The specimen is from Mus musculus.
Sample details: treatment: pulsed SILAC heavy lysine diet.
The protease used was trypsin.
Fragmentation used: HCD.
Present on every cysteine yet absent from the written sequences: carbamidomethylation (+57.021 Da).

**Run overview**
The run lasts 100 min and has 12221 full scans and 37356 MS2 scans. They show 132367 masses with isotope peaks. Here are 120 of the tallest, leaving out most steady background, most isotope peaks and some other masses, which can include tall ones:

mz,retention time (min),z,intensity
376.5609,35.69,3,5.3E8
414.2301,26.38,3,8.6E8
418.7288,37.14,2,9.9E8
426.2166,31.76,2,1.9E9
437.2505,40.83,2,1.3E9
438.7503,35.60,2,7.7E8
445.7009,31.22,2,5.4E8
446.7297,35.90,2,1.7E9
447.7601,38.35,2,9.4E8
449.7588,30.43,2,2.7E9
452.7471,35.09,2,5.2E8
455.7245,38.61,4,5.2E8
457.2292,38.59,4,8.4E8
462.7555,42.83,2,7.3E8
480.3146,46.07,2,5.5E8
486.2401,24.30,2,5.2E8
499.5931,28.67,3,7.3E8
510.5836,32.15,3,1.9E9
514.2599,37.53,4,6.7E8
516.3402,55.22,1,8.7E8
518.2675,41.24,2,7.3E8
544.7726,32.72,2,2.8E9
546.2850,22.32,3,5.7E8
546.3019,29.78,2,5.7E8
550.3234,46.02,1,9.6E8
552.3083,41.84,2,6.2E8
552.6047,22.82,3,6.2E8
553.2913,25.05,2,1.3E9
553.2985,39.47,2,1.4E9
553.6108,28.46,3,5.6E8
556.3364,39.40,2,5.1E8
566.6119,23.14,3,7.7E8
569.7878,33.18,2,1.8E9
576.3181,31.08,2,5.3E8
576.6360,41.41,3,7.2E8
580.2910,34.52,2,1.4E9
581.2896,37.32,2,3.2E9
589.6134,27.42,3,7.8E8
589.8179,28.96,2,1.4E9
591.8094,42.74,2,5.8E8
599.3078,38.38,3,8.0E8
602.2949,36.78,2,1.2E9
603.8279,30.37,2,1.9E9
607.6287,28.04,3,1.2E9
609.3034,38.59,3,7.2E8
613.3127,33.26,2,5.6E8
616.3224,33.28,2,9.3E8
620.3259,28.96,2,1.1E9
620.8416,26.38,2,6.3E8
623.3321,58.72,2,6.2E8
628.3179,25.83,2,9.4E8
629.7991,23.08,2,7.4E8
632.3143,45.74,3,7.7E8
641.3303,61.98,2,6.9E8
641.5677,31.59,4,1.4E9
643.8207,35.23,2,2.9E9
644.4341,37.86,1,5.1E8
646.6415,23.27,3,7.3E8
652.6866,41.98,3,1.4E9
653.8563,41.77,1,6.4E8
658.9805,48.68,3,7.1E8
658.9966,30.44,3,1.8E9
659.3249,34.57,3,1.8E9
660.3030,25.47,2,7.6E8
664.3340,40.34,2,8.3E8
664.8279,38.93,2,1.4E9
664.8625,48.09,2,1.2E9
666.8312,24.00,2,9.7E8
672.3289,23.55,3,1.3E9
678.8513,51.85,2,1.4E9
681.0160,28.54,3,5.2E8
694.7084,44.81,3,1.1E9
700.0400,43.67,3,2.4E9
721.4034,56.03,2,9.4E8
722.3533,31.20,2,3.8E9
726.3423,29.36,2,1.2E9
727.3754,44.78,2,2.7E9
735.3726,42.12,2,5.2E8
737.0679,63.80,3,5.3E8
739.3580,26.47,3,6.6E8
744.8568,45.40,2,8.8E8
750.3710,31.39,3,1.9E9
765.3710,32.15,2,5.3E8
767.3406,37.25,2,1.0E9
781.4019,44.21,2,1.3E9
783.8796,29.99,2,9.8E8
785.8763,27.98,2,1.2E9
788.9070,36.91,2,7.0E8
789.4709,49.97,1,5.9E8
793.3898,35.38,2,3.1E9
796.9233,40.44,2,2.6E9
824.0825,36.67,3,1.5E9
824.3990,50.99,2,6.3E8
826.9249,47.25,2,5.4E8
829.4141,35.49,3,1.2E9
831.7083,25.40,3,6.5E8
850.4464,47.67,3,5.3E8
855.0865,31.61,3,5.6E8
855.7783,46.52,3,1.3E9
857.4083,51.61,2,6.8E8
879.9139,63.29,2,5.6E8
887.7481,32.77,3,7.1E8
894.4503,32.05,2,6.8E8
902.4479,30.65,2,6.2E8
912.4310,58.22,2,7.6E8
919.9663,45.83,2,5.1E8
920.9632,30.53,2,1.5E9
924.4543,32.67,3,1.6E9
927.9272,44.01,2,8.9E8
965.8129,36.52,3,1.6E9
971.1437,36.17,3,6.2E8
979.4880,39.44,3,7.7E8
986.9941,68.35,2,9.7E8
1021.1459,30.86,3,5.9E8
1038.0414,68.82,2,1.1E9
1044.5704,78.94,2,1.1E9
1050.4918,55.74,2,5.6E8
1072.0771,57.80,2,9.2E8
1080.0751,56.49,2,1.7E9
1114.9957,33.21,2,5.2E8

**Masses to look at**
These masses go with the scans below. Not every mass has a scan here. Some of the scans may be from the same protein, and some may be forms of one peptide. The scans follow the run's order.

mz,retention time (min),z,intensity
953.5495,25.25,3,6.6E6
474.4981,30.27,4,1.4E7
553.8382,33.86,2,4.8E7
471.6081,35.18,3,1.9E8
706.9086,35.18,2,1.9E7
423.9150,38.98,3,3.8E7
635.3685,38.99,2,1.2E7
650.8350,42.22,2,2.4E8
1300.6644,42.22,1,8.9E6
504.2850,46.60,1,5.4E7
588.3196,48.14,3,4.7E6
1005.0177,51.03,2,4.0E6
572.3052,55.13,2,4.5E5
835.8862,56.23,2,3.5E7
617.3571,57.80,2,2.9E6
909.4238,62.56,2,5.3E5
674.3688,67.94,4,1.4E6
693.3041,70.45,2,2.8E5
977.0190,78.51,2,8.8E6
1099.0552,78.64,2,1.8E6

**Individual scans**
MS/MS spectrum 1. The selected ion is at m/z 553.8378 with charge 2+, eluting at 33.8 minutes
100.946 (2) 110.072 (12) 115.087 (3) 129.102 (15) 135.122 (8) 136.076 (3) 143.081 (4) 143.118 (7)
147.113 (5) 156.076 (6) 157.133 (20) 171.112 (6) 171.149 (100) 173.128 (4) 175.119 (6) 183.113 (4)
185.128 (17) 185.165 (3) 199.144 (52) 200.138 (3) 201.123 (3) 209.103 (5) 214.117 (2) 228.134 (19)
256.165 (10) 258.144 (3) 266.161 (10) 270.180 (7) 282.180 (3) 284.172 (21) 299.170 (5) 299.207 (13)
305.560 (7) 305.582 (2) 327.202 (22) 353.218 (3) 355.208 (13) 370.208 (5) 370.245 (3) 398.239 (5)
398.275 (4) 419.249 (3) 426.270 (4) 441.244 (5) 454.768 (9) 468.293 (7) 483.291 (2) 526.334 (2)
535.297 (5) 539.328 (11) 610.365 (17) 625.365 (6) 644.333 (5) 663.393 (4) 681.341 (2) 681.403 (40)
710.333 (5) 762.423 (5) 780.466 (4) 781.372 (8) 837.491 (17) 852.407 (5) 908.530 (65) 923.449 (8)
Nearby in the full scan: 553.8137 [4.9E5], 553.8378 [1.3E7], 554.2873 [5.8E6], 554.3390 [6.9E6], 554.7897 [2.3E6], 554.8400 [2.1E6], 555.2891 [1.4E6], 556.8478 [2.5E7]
Likeliest peptide: VVAGVAAALAHK [secure]
Source protein: Beta-globin (Hbb-bs, A8DUK4)
Assignments: [(171.149, "a2"), (908.530, "y10"), (199.144, "b2"), (681.403, "y7"), (327.202, "b4"), (284.172, "y2"), (228.134, "int. VAG"), (837.491, "y9"), (610.365, "y6"), (129.102, "y1-H2O"), (355.208, "y3"), (299.207, "a4"), (110.072, "immonium H"), (539.328, "y5"), (266.161, "y2-H2O"), (454.768, "y10^2"), (468.293, "y4"), (270.180, "b3"), (143.118, "int. VA-CO"), (171.112, "int. VA"), (209.103, "int. AH"), (299.170, "int. AGVA"), (147.113, "y1"), (780.466, "y8"), (143.081, "int. AA"), (398.275, "a5"), (426.270, "b5"), (115.087, "int. AA-CO"), (419.249, "y9^2"), (214.117, "int. AAA")]
Apparently also in the isolation window: ALAAAGYDVEK, charge 2, m/z 554.29; its peaks: b2 185.128, b3 256.165, b5 398.239, y6 710.333, y7 781.372, y8 852.407, y9 923.449

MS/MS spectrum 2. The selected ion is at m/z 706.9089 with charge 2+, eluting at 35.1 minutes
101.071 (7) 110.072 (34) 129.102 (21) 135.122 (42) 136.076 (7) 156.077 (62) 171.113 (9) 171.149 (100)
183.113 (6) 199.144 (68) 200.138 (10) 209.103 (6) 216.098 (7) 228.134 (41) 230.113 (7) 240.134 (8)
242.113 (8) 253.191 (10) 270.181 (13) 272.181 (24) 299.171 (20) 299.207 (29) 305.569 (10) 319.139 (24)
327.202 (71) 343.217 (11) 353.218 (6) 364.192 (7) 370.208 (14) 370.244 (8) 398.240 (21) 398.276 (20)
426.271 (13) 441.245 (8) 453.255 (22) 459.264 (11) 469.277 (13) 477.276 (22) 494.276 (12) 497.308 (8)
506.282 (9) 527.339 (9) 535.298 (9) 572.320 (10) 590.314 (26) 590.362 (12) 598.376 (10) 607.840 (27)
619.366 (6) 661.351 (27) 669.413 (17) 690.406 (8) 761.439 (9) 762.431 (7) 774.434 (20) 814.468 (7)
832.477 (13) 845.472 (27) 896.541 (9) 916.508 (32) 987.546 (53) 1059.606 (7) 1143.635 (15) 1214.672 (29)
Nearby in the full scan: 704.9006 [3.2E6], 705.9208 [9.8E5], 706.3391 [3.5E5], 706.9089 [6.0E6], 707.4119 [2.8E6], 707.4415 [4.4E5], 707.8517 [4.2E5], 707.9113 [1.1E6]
Against scan 1, the neutral mass is about 306.14 Da heavier. Shared peaks include that scan's b2, b3, b4 and b5. Moved by the same mass: that scan's y1 to 453.255 (y3 here), y2 to 590.314 (y4 here), y3 to 661.351 (y5 here), y4 to 774.434 (y6 here), y5 to 845.472 (y7 here).
Likeliest peptide: VVAGVAAALAHK(+6)YH [secure]
Source protein: Beta-globin (Hbb-bs, A8DUK4)
Assignments: [(171.149, "a2"), (327.202, "b4"), (199.144, "b2"), (156.077, "y1"), (987.546, "y9"), (228.134, "int. VAG"), (110.072, "immonium H"), (916.508, "y8"), (299.207, "a4"), (1214.672, "y12"), (607.840, "y12^2"), (661.351, "y5"), (845.472, "y7"), (590.314, "y4"), (319.139, "y2"), (272.181, "int. HK(+6)"), (453.255, "y3"), (774.434, "y6"), (299.171, "int. AGVA"), (398.276, "a5"), (1143.635, "y11"), (270.181, "b3"), (426.271, "b5"), (494.276, "y9^2"), (343.217, "int. AHK(+6)"), (572.320, "y11^2"), (535.298, "y10-NH3^2"), (506.282, "int. AHK(+6)Y"), (171.113, "int. VA"), (497.308, "b6"), (136.076, "immonium Y"), (209.103, "int. AH")]

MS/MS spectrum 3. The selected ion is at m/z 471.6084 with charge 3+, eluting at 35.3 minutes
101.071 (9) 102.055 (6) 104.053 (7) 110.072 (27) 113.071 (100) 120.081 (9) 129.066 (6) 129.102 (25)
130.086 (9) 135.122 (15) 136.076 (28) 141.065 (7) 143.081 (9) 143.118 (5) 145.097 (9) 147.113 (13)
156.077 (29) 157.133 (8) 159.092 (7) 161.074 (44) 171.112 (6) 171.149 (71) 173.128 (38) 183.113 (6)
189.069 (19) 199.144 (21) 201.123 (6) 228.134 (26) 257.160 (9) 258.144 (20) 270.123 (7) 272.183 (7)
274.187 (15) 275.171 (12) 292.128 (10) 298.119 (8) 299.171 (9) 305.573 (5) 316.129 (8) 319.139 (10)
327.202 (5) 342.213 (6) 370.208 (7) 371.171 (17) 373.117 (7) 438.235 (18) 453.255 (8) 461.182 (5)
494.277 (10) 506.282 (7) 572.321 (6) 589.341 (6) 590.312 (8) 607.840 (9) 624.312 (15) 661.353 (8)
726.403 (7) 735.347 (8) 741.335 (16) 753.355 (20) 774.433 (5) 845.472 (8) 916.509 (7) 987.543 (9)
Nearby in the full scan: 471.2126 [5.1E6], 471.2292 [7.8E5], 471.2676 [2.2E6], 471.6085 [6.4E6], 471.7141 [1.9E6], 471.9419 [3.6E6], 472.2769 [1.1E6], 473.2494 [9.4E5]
The same neutral mass as scan 2, at another charge and at about the same time. Recurring here: scan 2's y5, y6, y7, y8, y9, y9^2, y11^2 and y12^2.
Likeliest peptide: VVAGVAAALAHK(+6)YH [secure]
Source protein: Beta-globin (Hbb-bs, A8DUK4)
Assignments: [(171.149, "a2"), (156.077, "y1"), (136.076, "immonium Y"), (110.072, "immonium H"), (228.134, "int. VAG"), (199.144, "b2"), (494.277, "y9^2"), (319.139, "y2"), (987.543, "y9"), (607.840, "y12^2"), (299.171, "int. AGVA"), (590.312, "y4"), (845.472, "y7"), (453.255, "y3"), (661.353, "y5"), (916.509, "y8"), (506.282, "int. AHK(+6)Y"), (572.321, "y11^2"), (774.433, "y6"), (327.202, "b4")]

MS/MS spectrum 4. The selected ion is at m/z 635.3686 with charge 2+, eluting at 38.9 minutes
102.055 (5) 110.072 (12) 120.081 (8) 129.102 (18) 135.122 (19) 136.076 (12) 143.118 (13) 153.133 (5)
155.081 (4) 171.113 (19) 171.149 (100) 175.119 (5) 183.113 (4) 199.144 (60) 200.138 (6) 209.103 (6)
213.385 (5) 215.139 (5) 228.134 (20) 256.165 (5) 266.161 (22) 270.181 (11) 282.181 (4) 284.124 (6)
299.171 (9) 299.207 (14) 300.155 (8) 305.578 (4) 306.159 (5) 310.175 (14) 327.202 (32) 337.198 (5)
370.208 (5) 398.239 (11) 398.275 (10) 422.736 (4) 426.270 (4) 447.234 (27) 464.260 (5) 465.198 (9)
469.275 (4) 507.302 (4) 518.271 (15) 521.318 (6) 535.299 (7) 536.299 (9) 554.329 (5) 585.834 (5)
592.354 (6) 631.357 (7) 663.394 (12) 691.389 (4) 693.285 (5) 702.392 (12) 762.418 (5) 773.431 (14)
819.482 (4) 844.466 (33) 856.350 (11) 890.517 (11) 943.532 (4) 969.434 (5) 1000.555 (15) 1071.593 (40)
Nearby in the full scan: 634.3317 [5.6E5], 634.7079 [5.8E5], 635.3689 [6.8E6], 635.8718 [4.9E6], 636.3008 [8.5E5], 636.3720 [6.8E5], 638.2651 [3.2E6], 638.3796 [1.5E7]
Relative to scan 1, this peptide measures about 163.06 Da heavier. Shared peaks include that scan's b2, b3, b4 and b5. Shifted by that mass: that scan's y1 to 310.175 (y2 here), y2 to 447.234 (y3 here), y3 to 518.271 (y4 here), y4 to 631.357 (y5 here), y5 to 702.392 (y6 here).
Likeliest peptide: VVAGVAAALAHKY [secure]
Source protein: Beta-globin (Hbb-bs, A8DUK4)
Assignments: [(171.149, "a2"), (199.144, "b2"), (1071.593, "y11"), (844.466, "y8"), (327.202, "b4"), (447.234, "y3"), (266.161, "int. HK"), (228.134, "int. VAG"), (171.113, "int. VA"), (1000.555, "y10"), (518.271, "y4"), (773.431, "y7"), (310.175, "y2"), (299.207, "a4"), (143.118, "int. VA-CO"), (702.392, "y6"), (110.072, "immonium H"), (136.076, "immonium Y"), (270.181, "b3"), (398.275, "a5"), (536.299, "y11^2"), (299.171, "int. AGVA"), (631.357, "y5"), (209.103, "int. AH"), (256.165, "int. AAL"), (337.198, "int. AHK"), (585.834, "y12^2"), (943.532, "y9"), (426.270, "b5"), (422.736, "y8^2")]

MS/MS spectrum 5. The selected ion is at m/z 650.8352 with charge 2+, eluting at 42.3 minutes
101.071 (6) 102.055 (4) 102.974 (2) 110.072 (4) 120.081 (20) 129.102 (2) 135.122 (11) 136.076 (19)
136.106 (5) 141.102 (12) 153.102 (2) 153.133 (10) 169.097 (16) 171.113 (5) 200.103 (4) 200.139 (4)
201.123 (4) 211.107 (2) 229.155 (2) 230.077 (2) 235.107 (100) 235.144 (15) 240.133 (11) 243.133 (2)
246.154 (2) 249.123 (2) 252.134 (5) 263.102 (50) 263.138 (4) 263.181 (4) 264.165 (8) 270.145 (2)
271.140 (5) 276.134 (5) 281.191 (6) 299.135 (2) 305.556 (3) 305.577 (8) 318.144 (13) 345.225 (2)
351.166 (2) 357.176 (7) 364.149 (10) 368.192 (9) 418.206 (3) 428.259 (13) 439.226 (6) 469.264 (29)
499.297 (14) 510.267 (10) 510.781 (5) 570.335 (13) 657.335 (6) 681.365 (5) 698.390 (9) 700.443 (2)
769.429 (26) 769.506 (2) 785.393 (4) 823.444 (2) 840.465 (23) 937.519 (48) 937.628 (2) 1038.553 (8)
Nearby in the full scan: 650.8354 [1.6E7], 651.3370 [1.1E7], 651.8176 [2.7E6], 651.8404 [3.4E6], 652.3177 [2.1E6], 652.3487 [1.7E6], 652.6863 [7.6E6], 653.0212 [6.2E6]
Likeliest peptide: DFTPAAQAAFQK(+6) [secure]
Source protein: Beta-globin (Hbb-bs, A8DUK4) (or a close relative)
Assignments: [(235.107, "a2"), (263.102, "b2"), (937.519, "y9"), (469.264, "y9^2"), (769.429, "y7"), (840.465, "y8"), (120.081, "immonium F"), (169.097, "int. PA"), (499.297, "y4"), (570.335, "y5"), (428.259, "y3"), (141.102, "int. PA-CO"), (240.133, "int. PAA"), (135.122, "y1-H2O"), (364.149, "b3"), (510.267, "int. PAAQAA"), (153.133, "y1"), (368.192, "int. PAAQ"), (698.390, "y6"), (264.165, "y2-NH3"), (281.191, "y2"), (439.226, "int. PAAQA"), (101.071, "immonium Q"), (271.140, "int. AAQ"), (510.781, "y10-H2O^2"), (681.365, "y6-NH3"), (252.134, "int. TPA-H2O"), (136.106, "y1-NH3"), (276.134, "int. FQ"), (200.103, "int. AQ"), (263.181, "y2-H2O"), (418.206, "int. QAAF"), (249.123, "int. FT"), (270.145, "int. TPA"), (823.444, "y8-NH3")]

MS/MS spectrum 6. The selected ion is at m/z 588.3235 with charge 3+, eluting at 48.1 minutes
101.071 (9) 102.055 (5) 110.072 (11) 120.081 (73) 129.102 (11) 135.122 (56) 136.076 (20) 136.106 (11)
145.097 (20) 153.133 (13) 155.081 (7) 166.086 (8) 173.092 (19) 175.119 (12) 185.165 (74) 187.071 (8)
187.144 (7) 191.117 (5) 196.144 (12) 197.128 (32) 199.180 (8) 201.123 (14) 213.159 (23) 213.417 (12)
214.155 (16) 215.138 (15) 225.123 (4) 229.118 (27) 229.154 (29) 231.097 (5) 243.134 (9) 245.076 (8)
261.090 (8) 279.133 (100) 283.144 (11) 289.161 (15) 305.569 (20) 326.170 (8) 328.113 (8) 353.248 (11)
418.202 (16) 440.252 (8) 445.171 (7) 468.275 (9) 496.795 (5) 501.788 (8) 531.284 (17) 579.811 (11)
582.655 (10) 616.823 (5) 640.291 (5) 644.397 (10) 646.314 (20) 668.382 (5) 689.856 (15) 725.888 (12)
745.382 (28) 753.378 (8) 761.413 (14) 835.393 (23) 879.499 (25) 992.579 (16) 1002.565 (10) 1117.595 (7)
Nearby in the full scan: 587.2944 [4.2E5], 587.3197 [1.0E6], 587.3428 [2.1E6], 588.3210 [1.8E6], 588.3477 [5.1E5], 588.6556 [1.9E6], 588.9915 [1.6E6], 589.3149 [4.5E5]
Likeliest peptide: VITAFNDGLNHLDSLK(+6) [favoured]
Source protein: Beta-globin (Hbb-bs, A8DUK4), if the peptide is right
Assignments: [(185.165, "a2"), (120.081, "immonium F"), (135.122, "y1-H2O"), (213.159, "b2"), (689.856, "y12^2"), (153.133, "y1"), (110.072, "immonium H"), (353.248, "y3"), (136.106, "y1-NH3"), (1002.565, "y9"), (468.275, "y4"), (501.788, "y9^2"), (1117.595, "y10")]

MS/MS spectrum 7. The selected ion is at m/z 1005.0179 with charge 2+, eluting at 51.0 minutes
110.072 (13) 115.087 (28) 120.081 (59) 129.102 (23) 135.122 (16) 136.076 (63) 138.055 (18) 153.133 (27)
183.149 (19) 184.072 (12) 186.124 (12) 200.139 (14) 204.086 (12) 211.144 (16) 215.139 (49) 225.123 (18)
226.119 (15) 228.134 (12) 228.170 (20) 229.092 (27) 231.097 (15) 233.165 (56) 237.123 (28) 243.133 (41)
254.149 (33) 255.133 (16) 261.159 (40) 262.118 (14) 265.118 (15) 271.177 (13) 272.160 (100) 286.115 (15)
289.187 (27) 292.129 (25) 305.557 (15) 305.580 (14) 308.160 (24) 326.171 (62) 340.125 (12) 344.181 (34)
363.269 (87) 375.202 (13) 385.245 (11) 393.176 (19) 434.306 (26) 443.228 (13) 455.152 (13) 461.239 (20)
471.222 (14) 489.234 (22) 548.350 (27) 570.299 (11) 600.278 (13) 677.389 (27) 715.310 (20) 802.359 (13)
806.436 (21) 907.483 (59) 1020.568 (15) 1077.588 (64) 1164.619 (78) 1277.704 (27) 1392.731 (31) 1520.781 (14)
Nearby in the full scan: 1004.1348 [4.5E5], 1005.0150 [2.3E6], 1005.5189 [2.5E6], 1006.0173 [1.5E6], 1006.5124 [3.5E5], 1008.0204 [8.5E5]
Likeliest peptide: IFNNGADLSGITEENAPLK(+6) [secure]
Source protein: Alpha-1-antitrypsin 1-1 (Serpina1a, P07758) (or a close relative)
Assignments: [(272.160, "int. GIT"), (363.269, "y3"), (1164.619, "y11"), (1077.588, "y10"), (326.171, "int. ITE-H2O"), (120.081, "immonium F"), (907.483, "y8"), (233.165, "a2"), (215.139, "int. IT"), (261.159, "b2"), (344.181, "int. ITE"), (254.149, "int. GIT-H2O"), (1392.731, "y13"), (153.133, "y1"), (677.389, "y6"), (548.350, "y5"), (1277.704, "y12"), (229.092, "int. NN"), (434.306, "y4"), (806.436, "y7"), (715.310, "b7-NH3"), (183.149, "int. PL-CO"), (135.122, "y1-H2O"), (211.144, "int. PL"), (1020.568, "y9"), (231.097, "int. TE"), (286.115, "int. NNG"), (262.118, "int. FN"), (1520.781, "y15"), (375.202, "b3"), (600.278, "b6-NH3")]

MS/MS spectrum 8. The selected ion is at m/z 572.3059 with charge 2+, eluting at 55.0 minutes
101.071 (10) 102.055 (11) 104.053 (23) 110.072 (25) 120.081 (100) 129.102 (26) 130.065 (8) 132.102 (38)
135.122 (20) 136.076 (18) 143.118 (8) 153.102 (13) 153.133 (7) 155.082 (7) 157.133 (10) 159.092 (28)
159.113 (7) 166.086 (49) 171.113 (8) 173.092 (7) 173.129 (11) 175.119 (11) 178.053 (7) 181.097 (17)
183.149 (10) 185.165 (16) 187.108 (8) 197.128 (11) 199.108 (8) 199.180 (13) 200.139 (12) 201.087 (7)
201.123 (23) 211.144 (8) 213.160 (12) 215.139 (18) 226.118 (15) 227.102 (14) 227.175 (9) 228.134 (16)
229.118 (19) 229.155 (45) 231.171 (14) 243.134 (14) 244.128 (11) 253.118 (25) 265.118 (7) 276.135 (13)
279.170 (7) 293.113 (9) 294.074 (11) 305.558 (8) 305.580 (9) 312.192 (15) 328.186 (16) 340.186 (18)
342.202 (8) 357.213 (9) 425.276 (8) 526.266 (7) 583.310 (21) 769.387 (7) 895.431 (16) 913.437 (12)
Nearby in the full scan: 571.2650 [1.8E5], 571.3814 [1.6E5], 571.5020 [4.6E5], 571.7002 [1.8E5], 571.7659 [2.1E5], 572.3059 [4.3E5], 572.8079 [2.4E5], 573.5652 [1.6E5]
Likeliest peptide: KDPELWGSVL [secure]
Source protein: Clathrin heavy chain 1 (Cltc, Q68FD5)
Assignments: [(132.102, "y1"), (159.092, "immonium W"), (583.310, "b5"), (895.431, "b8-H2O"), (226.118, "b2-H2O"), (227.102, "b2-NH3"), (231.171, "y2"), (913.437, "b8"), (213.160, "y2-H2O"), (244.128, "b2"), (102.055, "immonium E"), (357.213, "y4-H2O"), (769.387, "b6")]

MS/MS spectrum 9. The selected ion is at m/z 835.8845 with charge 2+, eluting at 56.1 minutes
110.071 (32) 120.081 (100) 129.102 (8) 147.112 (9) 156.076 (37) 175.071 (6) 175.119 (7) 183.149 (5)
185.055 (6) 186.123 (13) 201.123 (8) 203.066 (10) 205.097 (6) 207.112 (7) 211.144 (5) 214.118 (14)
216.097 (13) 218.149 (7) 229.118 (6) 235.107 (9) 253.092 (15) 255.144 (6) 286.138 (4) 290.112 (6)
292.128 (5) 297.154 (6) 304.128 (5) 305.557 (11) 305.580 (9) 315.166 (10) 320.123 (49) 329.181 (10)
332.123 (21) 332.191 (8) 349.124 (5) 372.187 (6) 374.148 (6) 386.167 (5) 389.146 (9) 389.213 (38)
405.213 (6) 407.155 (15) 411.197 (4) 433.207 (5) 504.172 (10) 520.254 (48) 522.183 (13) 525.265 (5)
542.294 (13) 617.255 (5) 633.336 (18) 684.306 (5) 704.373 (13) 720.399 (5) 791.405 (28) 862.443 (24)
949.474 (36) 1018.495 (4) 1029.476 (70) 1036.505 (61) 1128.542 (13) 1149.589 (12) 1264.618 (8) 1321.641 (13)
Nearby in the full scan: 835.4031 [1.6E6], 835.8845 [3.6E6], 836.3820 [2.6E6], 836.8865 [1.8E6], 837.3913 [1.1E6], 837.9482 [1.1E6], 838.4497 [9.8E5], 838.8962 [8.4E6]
Likeliest peptide: DSFGDLSSASAIMGNAK [secure]
Source protein: Beta-globin (Hbb-bs, A8DUK4)
Assignments: [(120.081, "immonium F"), (1036.505, "y11"), (320.123, "int. FGD"), (520.254, "y5"), (389.213, "y4"), (949.474, "y10"), (791.405, "y8"), (862.443, "y9"), (332.123, "b3-H2O"), (633.336, "y6"), (407.155, "b4"), (704.373, "y7"), (522.183, "b5"), (1321.641, "y14"), (1149.589, "y12"), (203.066, "b2"), (315.166, "y3-NH3"), (504.172, "b5-H2O"), (389.146, "b4-H2O"), (147.112, "y1"), (235.107, "int. SF"), (332.191, "y3"), (129.102, "y1-H2O"), (1264.618, "y13"), (201.123, "y2-NH3"), (218.149, "y2"), (207.112, "int. SF-CO"), (229.118, "int. DL"), (205.097, "int. FG"), (372.187, "y4-NH3"), (175.071, "a2"), (374.148, "int. MGNA"), (185.055, "b2-H2O"), (292.128, "int. SFG"), (433.207, "int. FGDL"), (617.255, "b6-H2O"), (286.138, "int. GDL"), (1018.495, "y11-H2O")]

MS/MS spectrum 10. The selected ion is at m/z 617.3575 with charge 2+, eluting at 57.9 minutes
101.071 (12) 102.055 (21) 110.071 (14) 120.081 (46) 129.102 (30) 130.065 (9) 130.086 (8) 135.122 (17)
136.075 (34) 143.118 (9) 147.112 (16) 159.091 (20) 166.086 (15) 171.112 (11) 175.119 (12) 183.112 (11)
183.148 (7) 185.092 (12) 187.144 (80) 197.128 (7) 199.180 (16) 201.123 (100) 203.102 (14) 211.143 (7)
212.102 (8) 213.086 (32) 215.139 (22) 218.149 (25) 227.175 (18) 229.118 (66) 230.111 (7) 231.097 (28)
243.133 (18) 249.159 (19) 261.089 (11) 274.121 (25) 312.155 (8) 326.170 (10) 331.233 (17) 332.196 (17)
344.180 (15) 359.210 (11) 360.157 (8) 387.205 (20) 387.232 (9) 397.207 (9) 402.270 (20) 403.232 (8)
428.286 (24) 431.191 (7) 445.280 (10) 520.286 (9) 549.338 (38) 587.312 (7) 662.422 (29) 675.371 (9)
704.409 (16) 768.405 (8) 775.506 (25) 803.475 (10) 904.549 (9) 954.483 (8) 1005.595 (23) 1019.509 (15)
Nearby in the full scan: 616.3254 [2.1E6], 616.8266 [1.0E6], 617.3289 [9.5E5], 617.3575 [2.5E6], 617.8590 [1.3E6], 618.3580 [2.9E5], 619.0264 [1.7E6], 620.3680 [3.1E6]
Likeliest peptide: VETELIFALAK [secure]
Source protein: Clathrin heavy chain 1 (Cltc, Q68FD5)
Assignments: [(201.123, "a2"), (229.118, "b2"), (120.081, "immonium F"), (549.338, "y5"), (129.102, "y1-H2O"), (662.422, "y6"), (218.149, "y2"), (775.506, "y7"), (1005.595, "y9"), (102.055, "immonium E"), (402.270, "y4"), (332.196, "int. IFA"), (331.233, "y3"), (147.112, "y1"), (344.180, "int. TEL"), (326.170, "int. TEL-H2O"), (445.280, "int. LIFA"), (904.549, "y8"), (312.155, "b3-H2O"), (130.086, "y1-NH3"), (403.232, "int. FALA")]

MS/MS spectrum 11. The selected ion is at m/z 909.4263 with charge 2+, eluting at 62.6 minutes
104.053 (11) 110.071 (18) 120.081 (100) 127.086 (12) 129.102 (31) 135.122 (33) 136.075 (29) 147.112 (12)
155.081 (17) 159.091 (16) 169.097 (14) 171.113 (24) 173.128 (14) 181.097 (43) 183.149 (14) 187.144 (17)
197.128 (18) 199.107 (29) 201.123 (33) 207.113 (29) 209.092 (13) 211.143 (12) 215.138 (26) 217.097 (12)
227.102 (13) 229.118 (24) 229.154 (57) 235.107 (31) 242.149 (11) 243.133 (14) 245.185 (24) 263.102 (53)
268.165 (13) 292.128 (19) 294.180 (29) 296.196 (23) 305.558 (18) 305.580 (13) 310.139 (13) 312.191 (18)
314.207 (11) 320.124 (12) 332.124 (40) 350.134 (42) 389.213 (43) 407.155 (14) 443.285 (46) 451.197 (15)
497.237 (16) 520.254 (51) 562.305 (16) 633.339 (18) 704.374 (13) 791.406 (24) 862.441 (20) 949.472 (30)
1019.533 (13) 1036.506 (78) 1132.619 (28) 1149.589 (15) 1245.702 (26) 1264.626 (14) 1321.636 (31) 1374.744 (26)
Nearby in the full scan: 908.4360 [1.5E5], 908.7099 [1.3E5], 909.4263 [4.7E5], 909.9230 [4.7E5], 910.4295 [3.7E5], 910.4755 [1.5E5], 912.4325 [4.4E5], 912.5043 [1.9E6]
Relative to scan 9, this peptide measures about 147.08 Da heavier. The peaks in common include scan 9's y7, y8, y9, y10, y11, y12, y13 and y14.
Likeliest peptide: FDSFGDLSSASAIMGNAK [secure]
Source protein: Beta-globin (Hbb-bs, A8DUK4)
Assignments: [(120.081, "immonium F"), (1036.506, "y11"), (263.102, "b2"), (520.254, "y5"), (389.213, "y4"), (350.134, "b3"), (332.124, "b3-H2O"), (201.123, "y2-NH3"), (235.107, "a2"), (129.102, "y1-H2O"), (1321.636, "y14"), (949.472, "y10"), (229.118, "int. DL"), (791.406, "y8"), (862.441, "y9"), (292.128, "int. SFG"), (633.339, "y6"), (1149.589, "y12"), (407.155, "int. DSFG"), (1264.626, "y13"), (704.374, "y7"), (147.112, "y1"), (320.124, "int. FGD"), (104.053, "immonium M")]

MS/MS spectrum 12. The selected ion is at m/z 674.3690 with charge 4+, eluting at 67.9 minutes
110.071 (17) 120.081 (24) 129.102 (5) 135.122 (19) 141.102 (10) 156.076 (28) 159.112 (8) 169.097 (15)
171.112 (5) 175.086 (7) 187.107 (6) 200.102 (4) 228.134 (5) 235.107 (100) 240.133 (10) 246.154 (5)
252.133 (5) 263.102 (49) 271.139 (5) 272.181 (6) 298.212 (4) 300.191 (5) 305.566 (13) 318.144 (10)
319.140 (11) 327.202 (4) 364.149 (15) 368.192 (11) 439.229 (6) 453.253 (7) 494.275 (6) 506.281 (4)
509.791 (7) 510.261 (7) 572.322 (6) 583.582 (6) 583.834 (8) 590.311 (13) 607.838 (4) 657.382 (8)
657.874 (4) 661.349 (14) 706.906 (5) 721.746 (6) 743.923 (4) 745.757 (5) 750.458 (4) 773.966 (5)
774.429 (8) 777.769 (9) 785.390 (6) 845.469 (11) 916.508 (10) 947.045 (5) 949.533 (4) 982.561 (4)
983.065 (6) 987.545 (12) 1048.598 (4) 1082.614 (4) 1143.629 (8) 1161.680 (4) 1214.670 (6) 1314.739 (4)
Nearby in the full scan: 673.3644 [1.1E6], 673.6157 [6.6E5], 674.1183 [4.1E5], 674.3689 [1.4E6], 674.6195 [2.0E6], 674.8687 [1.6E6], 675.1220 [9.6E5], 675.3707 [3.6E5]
Against scan 3, the neutral mass is about 1281.64 Da heavier. Shared peaks include that scan's y5, y6, y7, y8, y9, y9^2, y11^2 and y12^2.
Likeliest peptide: DFTPAAQAAFQK(+6)VVAGVAAALAHK(+6)YH [secure]
Source protein: Beta-globin (Hbb-bs, A8DUK4)
Assignments: [(235.107, "a2"), (263.102, "b2"), (156.076, "y1"), (120.081, "immonium F"), (110.071, "immonium H"), (169.097, "int. PA"), (364.149, "b3"), (661.349, "y5"), (590.311, "y4"), (987.545, "y9"), (319.140, "y2"), (845.469, "y7"), (368.192, "int. PAAQ"), (141.102, "int. PA-CO"), (240.133, "int. PAA"), (916.508, "y8"), (777.769, "y23^3"), (774.429, "y6"), (1143.629, "y11"), (583.834, "y23^4+i"), (453.253, "y3"), (272.181, "int. HK(+6)"), (583.582, "y23^4"), (1214.670, "y12"), (721.746, "y21^3"), (494.275, "y9^2"), (439.229, "int. PAAQA"), (983.065, "y19^2+i"), (572.322, "y11^2"), (773.966, "y15^2"), (228.134, "int. VAG"), (706.906, "y14^2"), (271.139, "int. AAQ"), (171.112, "int. VA"), (947.045, "y18^2"), (982.561, "y19^2"), (200.102, "int. AQ"), (506.281, "int. AHK(+6)Y"), (327.202, "int. VVAG"), (607.838, "y12^2")]

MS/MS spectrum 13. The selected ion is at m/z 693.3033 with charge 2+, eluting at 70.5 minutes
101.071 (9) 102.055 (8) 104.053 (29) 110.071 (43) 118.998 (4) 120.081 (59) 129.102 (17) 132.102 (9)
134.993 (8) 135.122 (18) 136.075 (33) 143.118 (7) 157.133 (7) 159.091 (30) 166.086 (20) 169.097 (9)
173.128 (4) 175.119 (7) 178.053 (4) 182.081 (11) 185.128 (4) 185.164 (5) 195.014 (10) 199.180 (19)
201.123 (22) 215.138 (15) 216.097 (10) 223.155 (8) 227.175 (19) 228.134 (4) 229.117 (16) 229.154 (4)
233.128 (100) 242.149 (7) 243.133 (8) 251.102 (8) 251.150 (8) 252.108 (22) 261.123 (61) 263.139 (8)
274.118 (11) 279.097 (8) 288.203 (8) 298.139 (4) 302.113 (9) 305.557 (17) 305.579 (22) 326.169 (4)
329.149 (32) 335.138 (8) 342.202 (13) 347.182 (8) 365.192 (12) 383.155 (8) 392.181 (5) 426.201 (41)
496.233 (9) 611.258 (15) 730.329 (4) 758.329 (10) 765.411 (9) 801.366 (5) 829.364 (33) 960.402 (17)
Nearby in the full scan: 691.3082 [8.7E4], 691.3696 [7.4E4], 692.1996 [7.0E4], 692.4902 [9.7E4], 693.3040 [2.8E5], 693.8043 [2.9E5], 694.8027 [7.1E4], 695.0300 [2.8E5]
Likeliest peptide: HNIMDFAMPYF [secure]
Source protein: Clathrin heavy chain 1 (Cltc, Q68FD5)
Assignments: [(120.081, "immonium F"), (110.071, "immonium H"), (426.201, "y3"), (829.364, "b7"), (136.075, "immonium Y"), (329.149, "y2"), (104.053, "immonium M"), (252.108, "b2"), (166.086, "y1"), (960.402, "b8"), (611.258, "b5"), (365.192, "b3"), (758.329, "b6"), (496.233, "b4"), (347.182, "b3-H2O"), (801.366, "a7"), (730.329, "a6")]

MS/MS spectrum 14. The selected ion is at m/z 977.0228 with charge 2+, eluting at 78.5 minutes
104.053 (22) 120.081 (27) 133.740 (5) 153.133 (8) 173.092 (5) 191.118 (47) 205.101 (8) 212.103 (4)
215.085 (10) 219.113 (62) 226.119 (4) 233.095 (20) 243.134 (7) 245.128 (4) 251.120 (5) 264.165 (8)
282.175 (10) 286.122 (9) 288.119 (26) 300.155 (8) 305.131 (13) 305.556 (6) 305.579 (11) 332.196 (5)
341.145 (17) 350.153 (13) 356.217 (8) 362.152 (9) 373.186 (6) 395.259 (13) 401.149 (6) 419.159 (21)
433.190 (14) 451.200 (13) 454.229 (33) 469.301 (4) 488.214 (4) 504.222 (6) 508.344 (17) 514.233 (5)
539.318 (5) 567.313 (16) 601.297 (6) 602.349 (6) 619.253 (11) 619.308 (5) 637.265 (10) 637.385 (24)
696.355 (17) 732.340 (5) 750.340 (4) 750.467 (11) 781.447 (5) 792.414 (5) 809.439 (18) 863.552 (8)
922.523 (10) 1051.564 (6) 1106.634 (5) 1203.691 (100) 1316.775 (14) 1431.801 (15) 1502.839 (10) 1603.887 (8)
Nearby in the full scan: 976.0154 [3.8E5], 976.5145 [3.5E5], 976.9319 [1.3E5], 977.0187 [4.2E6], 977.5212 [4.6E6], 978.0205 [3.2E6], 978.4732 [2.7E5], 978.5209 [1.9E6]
Likeliest peptide: AFMTADLPNELIELLEK(+6) [secure]
Source protein: Clathrin heavy chain 1 (Cltc, Q68FD5)
Assignments: [(1203.691, "y10"), (219.113, "b2"), (191.118, "a2"), (454.229, "int. LPNE"), (120.081, "immonium F"), (288.119, "int. TAD"), (637.385, "y5"), (104.053, "immonium M"), (419.159, "int. MTAD"), (233.095, "int. MT"), (341.145, "int. PNE"), (508.344, "y4"), (696.355, "int. PNELIE"), (567.313, "int. PNELI"), (1431.801, "y12"), (1316.775, "y11"), (433.190, "b4-H2O"), (395.259, "y3"), (350.153, "b3"), (451.200, "b4"), (750.467, "y6"), (619.253, "b6-H2O"), (282.175, "y2"), (1502.839, "y13"), (637.265, "b6"), (215.085, "int. MT-H2O"), (356.217, "int. ELI"), (264.165, "y2-H2O"), (153.133, "y1"), (863.552, "y7"), (300.155, "int. ADL"), (1603.887, "y14"), (205.101, "int. MT-CO"), (243.134, "int. EL"), (602.349, "y10^2"), (504.222, "b5-H2O"), (732.340, "b7-H2O"), (1106.634, "y9"), (173.092, "int. TA"), (469.301, "int. LIEL"), (212.103, "int. PN")]

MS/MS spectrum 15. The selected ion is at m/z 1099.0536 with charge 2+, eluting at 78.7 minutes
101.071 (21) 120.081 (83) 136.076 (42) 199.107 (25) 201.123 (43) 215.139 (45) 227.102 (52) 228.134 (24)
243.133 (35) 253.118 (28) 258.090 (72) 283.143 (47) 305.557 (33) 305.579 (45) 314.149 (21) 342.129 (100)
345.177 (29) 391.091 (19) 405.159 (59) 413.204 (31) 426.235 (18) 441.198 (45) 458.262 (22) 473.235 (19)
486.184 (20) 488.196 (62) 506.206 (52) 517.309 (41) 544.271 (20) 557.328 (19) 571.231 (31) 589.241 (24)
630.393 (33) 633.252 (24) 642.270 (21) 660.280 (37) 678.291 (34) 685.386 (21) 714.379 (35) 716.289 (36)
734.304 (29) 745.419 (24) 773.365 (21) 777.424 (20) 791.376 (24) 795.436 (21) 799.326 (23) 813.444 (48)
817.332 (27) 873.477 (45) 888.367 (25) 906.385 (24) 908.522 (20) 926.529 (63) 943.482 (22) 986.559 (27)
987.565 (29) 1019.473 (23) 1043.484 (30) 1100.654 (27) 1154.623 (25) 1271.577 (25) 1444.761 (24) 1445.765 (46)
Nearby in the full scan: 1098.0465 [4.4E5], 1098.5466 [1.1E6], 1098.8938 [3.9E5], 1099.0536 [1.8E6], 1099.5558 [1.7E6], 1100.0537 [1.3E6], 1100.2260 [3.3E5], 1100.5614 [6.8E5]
Likeliest peptide: VISTGVQAGIPMPCFTTALSF [probable]
Source protein: 6-phosphogluconate dehydrogenase, decarboxylating (Pgd, Q9DCD0)
Assignments: [(120.081, "immonium F"), (926.529, "b10"), (813.444, "b9"), (1043.484, "y9"), (253.118, "y2"), (1154.623, "b12"), (1271.577, "y11"), (458.262, "b5"), (685.386, "b7"), (101.071, "immonium Q"), (795.436, "b9-H2O"), (908.522, "b10-H2O"), (557.328, "b6")]

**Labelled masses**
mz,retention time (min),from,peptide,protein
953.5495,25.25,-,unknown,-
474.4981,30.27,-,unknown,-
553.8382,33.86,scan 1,VVAGVAAALAHK,Hbb-bs
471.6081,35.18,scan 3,VVAGVAAALAHK(+6)YH,Hbb-bs
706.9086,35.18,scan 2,VVAGVAAALAHK(+6)YH,Hbb-bs
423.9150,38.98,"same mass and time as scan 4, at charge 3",VVAGVAAALAHKY,Hbb-bs
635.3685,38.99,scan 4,VVAGVAAALAHKY,Hbb-bs
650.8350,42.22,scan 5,DFTPAAQAAFQK(+6),Hbb-bs (or a close relative)
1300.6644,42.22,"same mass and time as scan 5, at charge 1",DFTPAAQAAFQK(+6),Hbb-bs (or a close relative)
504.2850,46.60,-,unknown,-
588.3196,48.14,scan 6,VITAFNDGLNHLDSLK(+6) (uncertain),"Hbb-bs, if the peptide is right"
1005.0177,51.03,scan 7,IFNNGADLSGITEENAPLK(+6),Serpina1a (or a close relative)
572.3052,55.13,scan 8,KDPELWGSVL,Cltc
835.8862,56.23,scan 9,DSFGDLSSASAIMGNAK,Hbb-bs
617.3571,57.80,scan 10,VETELIFALAK,Cltc
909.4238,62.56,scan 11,FDSFGDLSSASAIMGNAK,Hbb-bs
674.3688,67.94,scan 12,DFTPAAQAAFQK(+6)VVAGVAAALAHK(+6)YH,Hbb-bs
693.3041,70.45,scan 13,HNIMDFAMPYF,Cltc
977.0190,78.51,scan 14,AFMTADLPNELIELLEK(+6),Cltc
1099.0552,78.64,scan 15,VISTGVQAGIPMPCFTTALSF,Pgd

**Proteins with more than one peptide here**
- Scans 1, 2, 3, 4, 5, 9, 11 and 12: 7 peptides of Beta-globin (Hbb-bs, A8DUK4). These scans cover residues 43-60 and 122-147 of its 147 residues. 1 of the peptides could also come from a close relative. Scan 6 may belong here too.
- Scans 8, 10, 13 and 14: 4 peptides of Clathrin heavy chain 1 (Cltc, Q68FD5). These scans cover residues 951-960, 994-1010, 1169-1179 and 1589-1599 of its 1675 residues.